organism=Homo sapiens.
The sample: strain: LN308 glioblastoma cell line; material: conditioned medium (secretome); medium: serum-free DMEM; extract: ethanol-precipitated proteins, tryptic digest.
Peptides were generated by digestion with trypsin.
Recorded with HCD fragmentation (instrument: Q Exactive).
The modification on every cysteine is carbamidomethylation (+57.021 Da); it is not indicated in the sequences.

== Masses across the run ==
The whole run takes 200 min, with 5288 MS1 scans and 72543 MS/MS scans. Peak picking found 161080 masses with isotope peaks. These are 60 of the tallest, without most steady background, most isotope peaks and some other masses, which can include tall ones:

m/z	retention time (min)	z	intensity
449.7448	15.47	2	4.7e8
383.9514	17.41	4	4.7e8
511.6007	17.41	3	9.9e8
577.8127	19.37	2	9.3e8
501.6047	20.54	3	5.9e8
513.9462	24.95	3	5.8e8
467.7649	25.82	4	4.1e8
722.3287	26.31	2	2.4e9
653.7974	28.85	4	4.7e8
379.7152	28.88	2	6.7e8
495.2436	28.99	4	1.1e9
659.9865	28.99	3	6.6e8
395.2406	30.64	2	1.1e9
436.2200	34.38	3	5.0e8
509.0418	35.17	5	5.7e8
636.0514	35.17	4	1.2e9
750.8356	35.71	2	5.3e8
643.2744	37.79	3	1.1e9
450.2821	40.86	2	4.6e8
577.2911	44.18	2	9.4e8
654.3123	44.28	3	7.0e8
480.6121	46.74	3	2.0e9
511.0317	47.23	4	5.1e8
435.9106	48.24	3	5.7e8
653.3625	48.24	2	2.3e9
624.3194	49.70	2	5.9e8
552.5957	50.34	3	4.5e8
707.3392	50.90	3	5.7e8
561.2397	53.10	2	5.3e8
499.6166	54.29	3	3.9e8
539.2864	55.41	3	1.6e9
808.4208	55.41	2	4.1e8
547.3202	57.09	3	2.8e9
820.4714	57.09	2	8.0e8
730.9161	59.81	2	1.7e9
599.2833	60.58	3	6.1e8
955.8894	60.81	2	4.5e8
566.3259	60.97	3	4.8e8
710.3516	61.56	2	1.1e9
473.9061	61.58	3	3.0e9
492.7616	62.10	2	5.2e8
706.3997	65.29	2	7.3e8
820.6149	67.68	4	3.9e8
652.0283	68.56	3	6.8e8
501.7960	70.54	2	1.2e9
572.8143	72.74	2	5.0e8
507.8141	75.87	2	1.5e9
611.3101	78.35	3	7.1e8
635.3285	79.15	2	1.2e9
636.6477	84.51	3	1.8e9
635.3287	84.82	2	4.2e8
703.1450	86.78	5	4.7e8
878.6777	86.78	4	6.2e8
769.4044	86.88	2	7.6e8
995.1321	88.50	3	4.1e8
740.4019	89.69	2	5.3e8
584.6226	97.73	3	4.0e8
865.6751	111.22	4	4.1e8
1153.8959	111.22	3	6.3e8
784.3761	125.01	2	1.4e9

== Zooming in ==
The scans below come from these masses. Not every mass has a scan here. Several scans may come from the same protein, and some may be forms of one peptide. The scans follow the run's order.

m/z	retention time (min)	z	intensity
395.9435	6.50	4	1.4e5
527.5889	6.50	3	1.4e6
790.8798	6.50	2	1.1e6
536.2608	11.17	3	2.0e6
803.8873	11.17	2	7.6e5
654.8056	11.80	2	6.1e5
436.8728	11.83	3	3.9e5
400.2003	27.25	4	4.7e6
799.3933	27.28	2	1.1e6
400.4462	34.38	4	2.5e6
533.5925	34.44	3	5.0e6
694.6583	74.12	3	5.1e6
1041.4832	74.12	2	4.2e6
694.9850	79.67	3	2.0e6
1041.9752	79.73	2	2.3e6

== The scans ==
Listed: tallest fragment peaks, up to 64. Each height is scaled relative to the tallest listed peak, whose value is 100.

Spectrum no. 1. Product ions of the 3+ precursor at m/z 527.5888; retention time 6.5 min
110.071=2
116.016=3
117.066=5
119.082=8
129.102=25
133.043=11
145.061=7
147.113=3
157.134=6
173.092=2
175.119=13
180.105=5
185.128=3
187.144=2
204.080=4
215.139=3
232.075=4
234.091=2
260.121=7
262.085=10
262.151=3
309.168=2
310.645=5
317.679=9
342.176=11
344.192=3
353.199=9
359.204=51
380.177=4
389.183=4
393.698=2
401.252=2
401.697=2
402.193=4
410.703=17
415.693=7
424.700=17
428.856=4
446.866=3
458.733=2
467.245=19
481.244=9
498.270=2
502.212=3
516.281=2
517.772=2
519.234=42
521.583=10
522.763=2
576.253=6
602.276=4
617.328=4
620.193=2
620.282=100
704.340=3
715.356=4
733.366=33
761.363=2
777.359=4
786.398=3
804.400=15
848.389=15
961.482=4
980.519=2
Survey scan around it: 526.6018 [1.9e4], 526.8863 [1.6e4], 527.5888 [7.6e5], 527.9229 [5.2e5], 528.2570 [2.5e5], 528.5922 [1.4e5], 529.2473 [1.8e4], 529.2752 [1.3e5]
Possible peptides:
#1 SGKKDTCALTCPSR - very strong
Fragment assignments:
- y1, 175.119
- y2, 262.151
- y3, 359.204
- y3++, 180.105
- y4, 519.234
- y4++, 260.121
- y5, 620.282
- y5++, 310.645
- y6, 733.366
- y7, 804.400
- b2, 145.061
- b4, 401.252
- b5, 516.281
- b6, 617.328
- b6++, 309.168
- b7, 777.359
- b7++, 389.183
- b8, 848.389
- b8++, 424.700
- b9, 961.482
- b9++, 481.244
- y3-NH3, 342.176
- y4-NH3, 502.212
- y5-H2O, 602.276
- y6-H2O, 715.356
- y7-H2O, 786.398
- y7-H2O++, 393.698
- b5-H2O, 498.270
- b7-H2O++, 380.177
- b8-H2O++, 415.693
- b10-H2O++, 522.763
- a2, 117.066
- precursor-H2O+++, 521.583
- internal-AL-CO, 157.134
- internal-AL, 185.128
- internal-LT-CO, 187.144
- internal-CA-CO, 204.080
- internal-LT, 215.139
- internal-CA, 232.075
- internal-TC-CO, 234.091
- internal-TC, 262.085
- Imm-C(cam), 133.043

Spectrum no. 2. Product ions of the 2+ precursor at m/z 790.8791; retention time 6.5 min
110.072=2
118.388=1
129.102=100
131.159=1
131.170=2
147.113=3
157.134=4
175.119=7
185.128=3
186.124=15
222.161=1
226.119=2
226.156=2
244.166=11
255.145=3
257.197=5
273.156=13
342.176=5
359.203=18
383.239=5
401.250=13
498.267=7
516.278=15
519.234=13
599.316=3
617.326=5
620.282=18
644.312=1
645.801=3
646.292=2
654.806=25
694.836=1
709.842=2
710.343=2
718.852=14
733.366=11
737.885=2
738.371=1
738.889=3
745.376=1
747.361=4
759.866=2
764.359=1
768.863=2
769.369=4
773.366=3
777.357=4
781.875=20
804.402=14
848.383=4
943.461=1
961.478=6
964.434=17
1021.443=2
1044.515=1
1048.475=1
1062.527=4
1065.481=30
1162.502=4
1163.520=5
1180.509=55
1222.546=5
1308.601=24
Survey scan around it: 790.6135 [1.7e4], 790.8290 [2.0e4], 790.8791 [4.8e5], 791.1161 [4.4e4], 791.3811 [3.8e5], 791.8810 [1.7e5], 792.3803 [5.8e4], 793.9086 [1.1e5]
The same neutral mass as scan 1, at another charge and at about the same time. Shared peaks include that scan's b7, b9, y1, y3, y4, y5, y6 and y7.
Possible peptides:
#1 SGKKDTCALTCPSR - very strong
Fragment assignments:
- y1, 175.119
- y3, 359.203
- y4, 519.234
- y5, 620.282
- y6, 733.366
- y7, 804.402
- y8, 964.434
- y9, 1065.481
- y10, 1180.509
- y11, 1308.601
- y11++, 654.806
- y12++, 718.852
- y13++, 747.361
- b3, 273.156
- b4, 401.250
- b5, 516.278
- b6, 617.326
- b7, 777.357
- b9, 961.478
- b10, 1062.527
- b11, 1222.546
- y3-NH3, 342.176
- y10-H2O, 1162.502
- y11-H2O++, 645.801
- y11-NH3++, 646.292
- y12-H2O++, 709.842
- y12-NH3++, 710.343
- b3-H2O, 255.145
- b4-H2O, 383.239
- b5-H2O, 498.267
- b6-H2O, 599.316
- b9-H2O, 943.461
- b10-H2O, 1044.515
- precursor-H2O++, 781.875
- internal-AL-CO, 157.134
- internal-AL, 185.128
- internal-GK, 186.124
- internal-KK, 257.197

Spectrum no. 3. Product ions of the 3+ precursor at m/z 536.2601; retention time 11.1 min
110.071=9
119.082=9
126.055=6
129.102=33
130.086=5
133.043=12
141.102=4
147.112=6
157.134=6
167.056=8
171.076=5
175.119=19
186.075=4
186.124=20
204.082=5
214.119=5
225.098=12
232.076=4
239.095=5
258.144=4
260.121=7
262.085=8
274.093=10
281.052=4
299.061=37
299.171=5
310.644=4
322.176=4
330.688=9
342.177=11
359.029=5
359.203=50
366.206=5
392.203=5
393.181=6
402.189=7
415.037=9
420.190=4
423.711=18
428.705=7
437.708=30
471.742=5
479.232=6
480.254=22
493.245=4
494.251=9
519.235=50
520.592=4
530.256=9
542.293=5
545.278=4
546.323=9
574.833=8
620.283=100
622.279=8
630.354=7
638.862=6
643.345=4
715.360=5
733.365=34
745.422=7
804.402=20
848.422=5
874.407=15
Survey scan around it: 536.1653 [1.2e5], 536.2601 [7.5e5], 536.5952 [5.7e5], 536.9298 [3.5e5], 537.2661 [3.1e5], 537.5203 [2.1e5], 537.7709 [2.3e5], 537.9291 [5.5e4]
Against scan 1, this peptide measures about 26.01 Da heavier. Recurring here: scan 1's y1, y3, y4, y4++, y5, y5++, y6 and y7. Moved by the same mass, divided by the ion's charge: that scan's b2 to 171.076, b5 to 542.293, b6 to 643.345, b6++ to 322.176, b7++ to 402.189.
Possible peptides:
#1 [Delta:H(2)C(2)]-SGKKDTCALTCPSR - strong
Fragment assignments:
- y1, 175.119
- y3, 359.203
- y4, 519.235
- y4++, 260.121
- y5, 620.283
- y5++, 310.644
- y6, 733.365
- y7, 804.402
- b2, 171.076
- b3, 299.171
- b5, 542.293
- b6, 643.345
- b6++, 322.176
- b7++, 402.189
- b8, 874.407
- b8++, 437.708
- b9++, 494.251
- y3-NH3, 342.177
- y6-H2O, 715.360
- b7-H2O++, 393.181
- b8-H2O++, 428.705
- precursor-H2O+++, 530.256
- internal-GK, 186.124
- internal-CA-CO, 204.082
- internal-CA, 232.076
- internal-TC, 262.085
- Imm-C(cam), 133.043

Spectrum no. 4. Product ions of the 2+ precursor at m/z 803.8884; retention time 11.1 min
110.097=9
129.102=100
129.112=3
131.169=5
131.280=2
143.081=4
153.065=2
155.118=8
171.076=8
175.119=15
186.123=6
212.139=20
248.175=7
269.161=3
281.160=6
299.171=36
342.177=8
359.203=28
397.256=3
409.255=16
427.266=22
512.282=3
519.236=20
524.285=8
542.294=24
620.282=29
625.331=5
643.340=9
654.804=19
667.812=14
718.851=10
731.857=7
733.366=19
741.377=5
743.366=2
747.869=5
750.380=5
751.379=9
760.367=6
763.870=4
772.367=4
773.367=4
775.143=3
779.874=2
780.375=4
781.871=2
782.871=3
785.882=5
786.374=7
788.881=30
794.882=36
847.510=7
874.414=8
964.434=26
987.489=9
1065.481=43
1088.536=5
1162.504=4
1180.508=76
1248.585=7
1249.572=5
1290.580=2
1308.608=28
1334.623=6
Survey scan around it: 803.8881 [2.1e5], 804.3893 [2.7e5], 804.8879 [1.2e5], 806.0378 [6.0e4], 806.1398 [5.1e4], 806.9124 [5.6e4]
The same neutral mass as scan 3, at another charge and at about the same time. The peaks in common include that scan's b5, b6, b8, y1, y3, y4, y5 and y6.
Possible peptides:
#1 [Delta:H(2)C(2)]-SGKKDTCALTCPSR - moderate
Fragment assignments:
- y1, 175.119
- y3, 359.203
- y4, 519.236
- y5, 620.282
- y6, 733.366
- y8, 964.434
- y9, 1065.481
- y10, 1180.508
- y11, 1308.608
- y11++, 654.804
- y12++, 718.851
- b2, 171.076
- b3, 299.171
- b4, 427.266
- b5, 542.294
- b6, 643.340
- b8, 874.414
- b9, 987.489
- b10, 1088.536
- y3-NH3, 342.177
- y10-H2O, 1162.504
- b2-H2O, 153.065
- b3-H2O, 281.160
- b4-H2O, 409.255
- b5-H2O, 524.285
- b6-H2O, 625.331
- a2, 143.081
- precursor-H2O++, 794.882
- internal-GK, 186.123

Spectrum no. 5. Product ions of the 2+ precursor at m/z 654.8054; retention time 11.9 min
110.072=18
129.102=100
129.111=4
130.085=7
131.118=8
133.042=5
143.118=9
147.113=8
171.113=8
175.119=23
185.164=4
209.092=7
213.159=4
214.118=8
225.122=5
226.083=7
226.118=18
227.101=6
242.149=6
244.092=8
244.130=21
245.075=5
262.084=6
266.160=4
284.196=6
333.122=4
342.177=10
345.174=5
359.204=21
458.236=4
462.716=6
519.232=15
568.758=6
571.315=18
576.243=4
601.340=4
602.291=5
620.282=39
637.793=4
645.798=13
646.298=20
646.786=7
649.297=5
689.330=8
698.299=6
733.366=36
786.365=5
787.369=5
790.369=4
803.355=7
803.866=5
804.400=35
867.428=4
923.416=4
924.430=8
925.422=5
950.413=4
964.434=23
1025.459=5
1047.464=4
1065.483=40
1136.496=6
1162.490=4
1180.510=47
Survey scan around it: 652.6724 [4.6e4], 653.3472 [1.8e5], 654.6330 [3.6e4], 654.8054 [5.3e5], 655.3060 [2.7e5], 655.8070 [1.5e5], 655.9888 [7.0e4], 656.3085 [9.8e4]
Compared with scan 2, this peptide measures about 272.15 Da lighter. Recurring here: scan 2's y3, y4, y5, y6, y7, y8, y9 and y10. Moved by the same mass: that scan's b5 to 244.130 (b2 here), b6 to 345.174 (b3 here), b9 to 689.330 (b6 here), b10 to 790.369 (b7 here), b11 to 950.413 (b8 here).
Possible peptides:
#1 KDTCALTCPSR - very strong
Fragment assignments:
- y1, 175.119
- y3, 359.204
- y4, 519.232
- y5, 620.282
- y6, 733.366
- y7, 804.400
- y8, 964.434
- y9, 1065.483
- y10, 1180.510
- b2, 244.130
- b3, 345.174
- b5, 576.243
- b6, 689.330
- b7, 790.369
- b8, 950.413
- b9, 1047.464
- y3-NH3, 342.177
- y7-NH3, 787.369
- y10-H2O, 1162.490
- b2-H2O, 226.118
- b2-NH3, 227.101
- precursor-H2O++, 645.798
- precursor-NH3++, 646.298
- internal-TC, 262.084
- internal-TCA, 333.122
- Imm-C(cam), 133.042

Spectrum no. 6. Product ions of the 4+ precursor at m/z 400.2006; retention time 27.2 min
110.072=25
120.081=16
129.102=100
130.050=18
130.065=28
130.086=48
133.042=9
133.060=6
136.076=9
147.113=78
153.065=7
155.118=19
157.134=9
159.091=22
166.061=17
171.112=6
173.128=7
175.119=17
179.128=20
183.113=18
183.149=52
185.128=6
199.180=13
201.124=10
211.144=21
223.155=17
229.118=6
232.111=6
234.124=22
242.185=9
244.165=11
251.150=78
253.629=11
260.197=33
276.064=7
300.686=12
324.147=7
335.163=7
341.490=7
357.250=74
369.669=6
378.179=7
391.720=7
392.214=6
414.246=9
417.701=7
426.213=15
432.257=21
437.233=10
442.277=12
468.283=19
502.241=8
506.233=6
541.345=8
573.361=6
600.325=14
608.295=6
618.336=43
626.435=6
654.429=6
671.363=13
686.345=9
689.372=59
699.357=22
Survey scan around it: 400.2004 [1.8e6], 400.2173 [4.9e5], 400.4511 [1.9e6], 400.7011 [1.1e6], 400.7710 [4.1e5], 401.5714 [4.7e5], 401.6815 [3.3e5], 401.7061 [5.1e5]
Possible peptides:
#1 LHWNGKDCTEPLK - very strong
Fragment assignments:
- y1, 147.113
- y2, 260.197
- y3, 357.250
- y3++, 179.128
- b2, 251.150
- b3, 437.233
- b5, 608.295
- b7++, 426.213
- y1-H2O, 129.102
- y1-NH3, 130.086
- y2-H2O, 242.185
- y4-H2O, 468.283
- b7-NH3++, 417.701
- a2, 223.155
- Imm-H, 110.072
- Imm-C(cam), 133.042
- Imm-W, 159.091

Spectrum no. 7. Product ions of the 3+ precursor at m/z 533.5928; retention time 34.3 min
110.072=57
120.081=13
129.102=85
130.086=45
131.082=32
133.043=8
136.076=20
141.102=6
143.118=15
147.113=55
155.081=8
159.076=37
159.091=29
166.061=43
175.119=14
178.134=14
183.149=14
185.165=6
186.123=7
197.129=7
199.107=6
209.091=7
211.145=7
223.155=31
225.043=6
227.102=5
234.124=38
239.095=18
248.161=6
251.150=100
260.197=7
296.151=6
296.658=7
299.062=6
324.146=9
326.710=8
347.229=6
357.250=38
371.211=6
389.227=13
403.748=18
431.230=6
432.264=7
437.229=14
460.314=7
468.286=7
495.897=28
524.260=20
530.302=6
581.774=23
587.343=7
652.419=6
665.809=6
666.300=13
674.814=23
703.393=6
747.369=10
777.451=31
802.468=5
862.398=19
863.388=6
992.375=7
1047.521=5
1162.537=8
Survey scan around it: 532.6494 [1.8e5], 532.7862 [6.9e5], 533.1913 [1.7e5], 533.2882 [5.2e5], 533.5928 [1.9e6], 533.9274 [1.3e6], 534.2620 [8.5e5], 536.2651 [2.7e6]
Compared with scan 6, the neutral mass is about 0.98 Da heavier. Shared peaks include scan 6's b2, b3, y1, y2 and y3.
Possible peptides:
#1 LHWN[Deamidated]GKDCTEPLK - very strong
Fragment assignments:
- y1, 147.113
- y2, 260.197
- y3, 357.250
- y5, 587.343
- y6, 747.369
- y7, 862.398
- y9, 1047.521
- y9++, 524.260
- y10, 1162.537
- y10++, 581.774
- y11++, 674.814
- y12+++, 495.897
- b2, 251.150
- b3, 437.229
- y1-H2O, 129.102
- y1-NH3, 130.086
- y4-H2O, 468.286
- y11-H2O++, 665.809
- y11-NH3++, 666.300
- a2, 223.155
- internal-PL-CO, 183.149
- internal-GK, 186.123
- internal-EP-CO, 199.107
- internal-EP-H2O, 209.091
- internal-PL, 211.145
- internal-EP, 227.102
- internal-HW-CO, 296.151
- internal-HW, 324.146
- Imm-H, 110.072
- Imm-C(cam), 133.043
- Imm-W, 159.091

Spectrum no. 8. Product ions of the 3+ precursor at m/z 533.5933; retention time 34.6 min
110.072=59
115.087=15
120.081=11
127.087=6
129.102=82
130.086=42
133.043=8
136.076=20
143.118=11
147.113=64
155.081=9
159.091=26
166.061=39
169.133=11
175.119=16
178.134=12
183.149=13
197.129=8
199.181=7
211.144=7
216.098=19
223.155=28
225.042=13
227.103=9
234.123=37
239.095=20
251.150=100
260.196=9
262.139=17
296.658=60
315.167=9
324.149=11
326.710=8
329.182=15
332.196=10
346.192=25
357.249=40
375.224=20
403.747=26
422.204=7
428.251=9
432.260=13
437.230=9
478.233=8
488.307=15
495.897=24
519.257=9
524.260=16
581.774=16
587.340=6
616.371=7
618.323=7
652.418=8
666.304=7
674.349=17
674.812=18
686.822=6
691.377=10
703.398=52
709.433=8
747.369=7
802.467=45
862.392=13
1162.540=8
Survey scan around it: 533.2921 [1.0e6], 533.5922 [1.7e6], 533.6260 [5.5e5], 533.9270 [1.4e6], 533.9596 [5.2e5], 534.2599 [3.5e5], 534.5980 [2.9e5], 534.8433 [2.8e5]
The same precursor as scan 7 and at about the same time. The peaks in common include that scan's y5, y6, y7, y9++, y10, y10++, y11++ and y12+++.
Possible peptides:
#1 LHWN[Deamidated]GKDCTEPLK - very strong
Fragment assignments:
- y1, 147.113
- y2, 260.196
- y3, 357.249
- y5, 587.340
- y6, 747.369
- y7, 862.392
- y9++, 524.260
- y10, 1162.540
- y10++, 581.774
- y11++, 674.812
- y12+++, 495.897
- b2, 251.150
- b3, 437.230
- y1-H2O, 129.102
- y1-NH3, 130.086
- y11-NH3++, 666.304
- a2, 223.155
- Imm-H, 110.072
- Imm-C(cam), 133.043
- Imm-W, 159.091

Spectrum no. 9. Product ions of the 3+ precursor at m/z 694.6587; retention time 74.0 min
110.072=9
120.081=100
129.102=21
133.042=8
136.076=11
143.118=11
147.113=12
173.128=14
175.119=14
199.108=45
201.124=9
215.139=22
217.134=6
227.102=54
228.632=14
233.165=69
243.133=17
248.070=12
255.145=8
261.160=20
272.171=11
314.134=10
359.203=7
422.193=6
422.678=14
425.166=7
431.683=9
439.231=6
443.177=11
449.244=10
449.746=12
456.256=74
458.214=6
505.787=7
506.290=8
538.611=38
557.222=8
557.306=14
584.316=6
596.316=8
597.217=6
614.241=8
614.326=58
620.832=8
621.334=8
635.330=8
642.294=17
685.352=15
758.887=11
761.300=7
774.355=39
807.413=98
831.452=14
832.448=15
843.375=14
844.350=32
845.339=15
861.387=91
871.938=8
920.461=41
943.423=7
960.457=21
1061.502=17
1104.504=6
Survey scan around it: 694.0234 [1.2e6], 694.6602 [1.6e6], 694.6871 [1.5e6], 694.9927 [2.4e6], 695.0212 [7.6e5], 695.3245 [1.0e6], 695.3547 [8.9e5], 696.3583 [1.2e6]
Possible peptides:
#1 FLPESENGFTVSCGTPSPR - very strong
Fragment assignments:
- y1, 175.119
- y2, 272.171
- y3, 359.203
- y4, 456.256
- y4++, 228.632
- y5, 557.306
- y6, 614.326
- y7, 774.355
- y8, 861.387
- y9, 960.457
- y10, 1061.502
- b2, 261.160
- y2-NH3, 255.145
- y4-NH3, 439.231
- y6-H2O, 596.316
- y8-H2O, 843.375
- y8-H2O++, 422.193
- y9-NH3, 943.423
- b10-H2O, 1104.504
- a2, 233.165
- internal-TV-CO, 173.128
- internal-TP, 199.108
- internal-TV, 201.124
- internal-PE, 227.102
- internal-SC, 248.070
- internal-PES, 314.134
- internal-PESE, 443.177
- internal-PESEN, 557.222
- internal-PESENG, 614.241
- Imm-F, 120.081
- Imm-C(cam), 133.042

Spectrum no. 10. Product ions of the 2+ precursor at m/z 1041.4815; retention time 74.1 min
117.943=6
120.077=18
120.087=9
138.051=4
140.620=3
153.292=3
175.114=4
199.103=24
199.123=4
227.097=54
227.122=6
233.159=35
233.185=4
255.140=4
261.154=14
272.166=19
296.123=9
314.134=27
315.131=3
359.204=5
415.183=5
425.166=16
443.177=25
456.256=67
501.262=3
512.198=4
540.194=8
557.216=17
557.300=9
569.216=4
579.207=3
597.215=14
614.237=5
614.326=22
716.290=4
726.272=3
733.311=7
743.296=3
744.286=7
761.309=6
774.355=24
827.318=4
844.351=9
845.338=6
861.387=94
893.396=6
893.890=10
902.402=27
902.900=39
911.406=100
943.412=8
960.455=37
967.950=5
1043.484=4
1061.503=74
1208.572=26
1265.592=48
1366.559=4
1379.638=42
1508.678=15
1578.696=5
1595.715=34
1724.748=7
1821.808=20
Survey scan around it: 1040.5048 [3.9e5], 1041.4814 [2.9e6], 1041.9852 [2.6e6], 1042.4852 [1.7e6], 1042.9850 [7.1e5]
The same neutral mass as scan 9, in a different charge state and at about the same time. Recurring here: that scan's y3, y4, y5, y6, y7, y8, y9 and y10.
Possible peptides:
#1 FLPESENGFTVSCGTPSPR - very strong
Fragment assignments:
- y3, 359.204
- y4, 456.256
- y5, 557.300
- y6, 614.326
- y7, 774.355
- y8, 861.387
- y9, 960.455
- y10, 1061.503
- y11, 1208.572
- y12, 1265.592
- y13, 1379.638
- y14, 1508.678
- y15, 1595.715
- y16, 1724.748
- y17, 1821.808
- y17++, 911.406
- y18++, 967.950
- y10-H2O, 1043.484
- y15-NH3, 1578.696
- y17-H2O++, 902.402
- y17-NH3++, 902.900
- internal-PES-H2O, 296.123
- internal-PES, 314.134
- internal-PESE, 443.177
- internal-PESEN, 557.216
- internal-PESENG, 614.237

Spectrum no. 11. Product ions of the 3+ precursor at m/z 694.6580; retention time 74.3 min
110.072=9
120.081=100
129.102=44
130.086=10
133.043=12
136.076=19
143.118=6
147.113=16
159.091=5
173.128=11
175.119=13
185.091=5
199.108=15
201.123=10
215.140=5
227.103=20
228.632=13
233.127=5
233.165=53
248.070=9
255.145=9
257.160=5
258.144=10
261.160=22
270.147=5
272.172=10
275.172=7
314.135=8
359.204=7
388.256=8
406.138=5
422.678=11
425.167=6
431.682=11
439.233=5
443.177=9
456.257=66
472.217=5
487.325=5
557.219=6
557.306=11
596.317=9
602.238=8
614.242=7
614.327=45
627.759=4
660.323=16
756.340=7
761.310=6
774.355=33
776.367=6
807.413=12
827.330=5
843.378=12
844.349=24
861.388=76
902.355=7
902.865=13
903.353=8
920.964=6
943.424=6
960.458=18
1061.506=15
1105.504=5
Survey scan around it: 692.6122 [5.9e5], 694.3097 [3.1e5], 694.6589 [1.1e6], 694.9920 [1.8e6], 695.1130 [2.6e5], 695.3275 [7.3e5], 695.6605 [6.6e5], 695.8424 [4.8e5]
The same precursor as scan 9 and at about the same time. Recurring here: scan 9's y4, y4++, y5, y6, y7, y8, y9 and y10.
Possible peptides:
#1 FLPESENGFTVSCGTPSPR - very strong
Fragment assignments:
- y1, 175.119
- y2, 272.172
- y3, 359.204
- y4, 456.257
- y4++, 228.632
- y5, 557.306
- y6, 614.327
- y7, 774.355
- y8, 861.388
- y9, 960.458
- y10, 1061.506
- b2, 261.160
- y2-NH3, 255.145
- y4-NH3, 439.233
- y5-H2O++, 270.147
- y6-H2O, 596.317
- y7-H2O, 756.340
- y8-H2O, 843.378
- y9-NH3, 943.424
- y9-NH3++, 472.217
- a2, 233.165
- internal-TV-CO, 173.128
- internal-PS, 185.091
- internal-TP, 199.108
- internal-TV, 201.123
- internal-PE, 227.103
- internal-SC, 248.070
- internal-PES, 314.135
- internal-SCGT, 406.138
- internal-PESE, 443.177
- internal-PESEN, 557.219
- internal-PESENG, 614.242
- Imm-F, 120.081
- Imm-C(cam), 133.043

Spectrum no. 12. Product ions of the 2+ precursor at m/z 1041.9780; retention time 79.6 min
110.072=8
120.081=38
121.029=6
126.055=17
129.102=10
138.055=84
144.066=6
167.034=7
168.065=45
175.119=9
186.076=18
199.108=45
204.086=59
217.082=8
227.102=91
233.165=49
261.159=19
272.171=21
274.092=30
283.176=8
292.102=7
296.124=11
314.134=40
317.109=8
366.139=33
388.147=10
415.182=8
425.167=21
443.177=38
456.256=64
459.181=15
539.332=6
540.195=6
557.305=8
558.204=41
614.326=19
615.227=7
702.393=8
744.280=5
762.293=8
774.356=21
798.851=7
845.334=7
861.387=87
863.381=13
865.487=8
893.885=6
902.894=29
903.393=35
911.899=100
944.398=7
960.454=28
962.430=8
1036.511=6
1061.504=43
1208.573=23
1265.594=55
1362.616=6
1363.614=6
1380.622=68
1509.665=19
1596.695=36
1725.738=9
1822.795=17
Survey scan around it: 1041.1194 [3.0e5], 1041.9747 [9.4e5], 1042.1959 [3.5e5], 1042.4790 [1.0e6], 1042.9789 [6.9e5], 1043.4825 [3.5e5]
Against scan 9, this peptide measures about 0.99 Da heavier. Recurring here: scan 9's y2, y4, y5, y6, y7, y8, y9 and y10.
Possible peptides:
#1 FLPESEN[Deamidated]GFTVSCGTPSPR - very strong
Fragment assignments:
- y1, 175.119
- y2, 272.171
- y4, 456.256
- y5, 557.305
- y6, 614.326
- y7, 774.356
- y8, 861.387
- y9, 960.454
- y10, 1061.504
- y11, 1208.573
- y12, 1265.594
- y13, 1380.622
- y14, 1509.665
- y15, 1596.695
- y15++, 798.851
- y16, 1725.738
- y16++, 863.381
- y17, 1822.795
- y17++, 911.899
- b2, 261.159
- y13-H2O, 1362.616
- y17-H2O++, 902.894
- y17-NH3++, 903.393
- a2, 233.165
- internal-TP, 199.108
- internal-ES, 217.082
- internal-PE, 227.102
- internal-PES-H2O, 296.124
- internal-PES, 314.134
- internal-PESE, 443.177
- internal-PESEN[Deamidated], 558.204
- internal-PESEN[Deamidated]G, 615.227
- Imm-F, 120.081
- y13-H2O 13C, 1363.614

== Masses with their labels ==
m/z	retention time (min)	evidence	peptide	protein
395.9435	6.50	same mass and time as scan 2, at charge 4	SGKKDTCALTCPSR	SCUBE3
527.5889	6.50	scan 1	SGKKDTCALTCPSR	SCUBE3
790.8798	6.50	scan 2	SGKKDTCALTCPSR	SCUBE3
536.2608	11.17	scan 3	[Delta:H(2)C(2)]-SGKKDTCALTCPSR	SCUBE3
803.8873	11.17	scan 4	[Delta:H(2)C(2)]-SGKKDTCALTCPSR (uncertain)	SCUBE3, if the peptide is right
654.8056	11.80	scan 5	KDTCALTCPSR	SCUBE3
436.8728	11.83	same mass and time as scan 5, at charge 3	KDTCALTCPSR	SCUBE3
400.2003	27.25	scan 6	LHWNGKDCTEPLK	SCUBE3
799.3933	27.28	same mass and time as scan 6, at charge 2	LHWNGKDCTEPLK	SCUBE3
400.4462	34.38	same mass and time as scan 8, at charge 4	LHWN[Deamidated]GKDCTEPLK	SCUBE3
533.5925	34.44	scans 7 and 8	LHWN[Deamidated]GKDCTEPLK	SCUBE3
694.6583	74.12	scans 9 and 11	FLPESENGFTVSCGTPSPR	SCUBE3
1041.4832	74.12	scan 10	FLPESENGFTVSCGTPSPR	SCUBE3
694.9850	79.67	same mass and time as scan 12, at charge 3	FLPESEN[Deamidated]GFTVSCGTPSPR	SCUBE3
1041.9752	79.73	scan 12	FLPESEN[Deamidated]GFTVSCGTPSPR	SCUBE3

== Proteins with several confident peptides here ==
- Scans 1, 2, 3, 5, 6, 7, 8, 9, 10, 11 and 12: 4 peptides of Signal peptide, CUB and EGF-like domain-containing protein 3 (SCUBE3, Q8IX30). These scans cover residues 390-402, 419-432 and 435-453 of its 993 residues. Scan 4 may belong here too.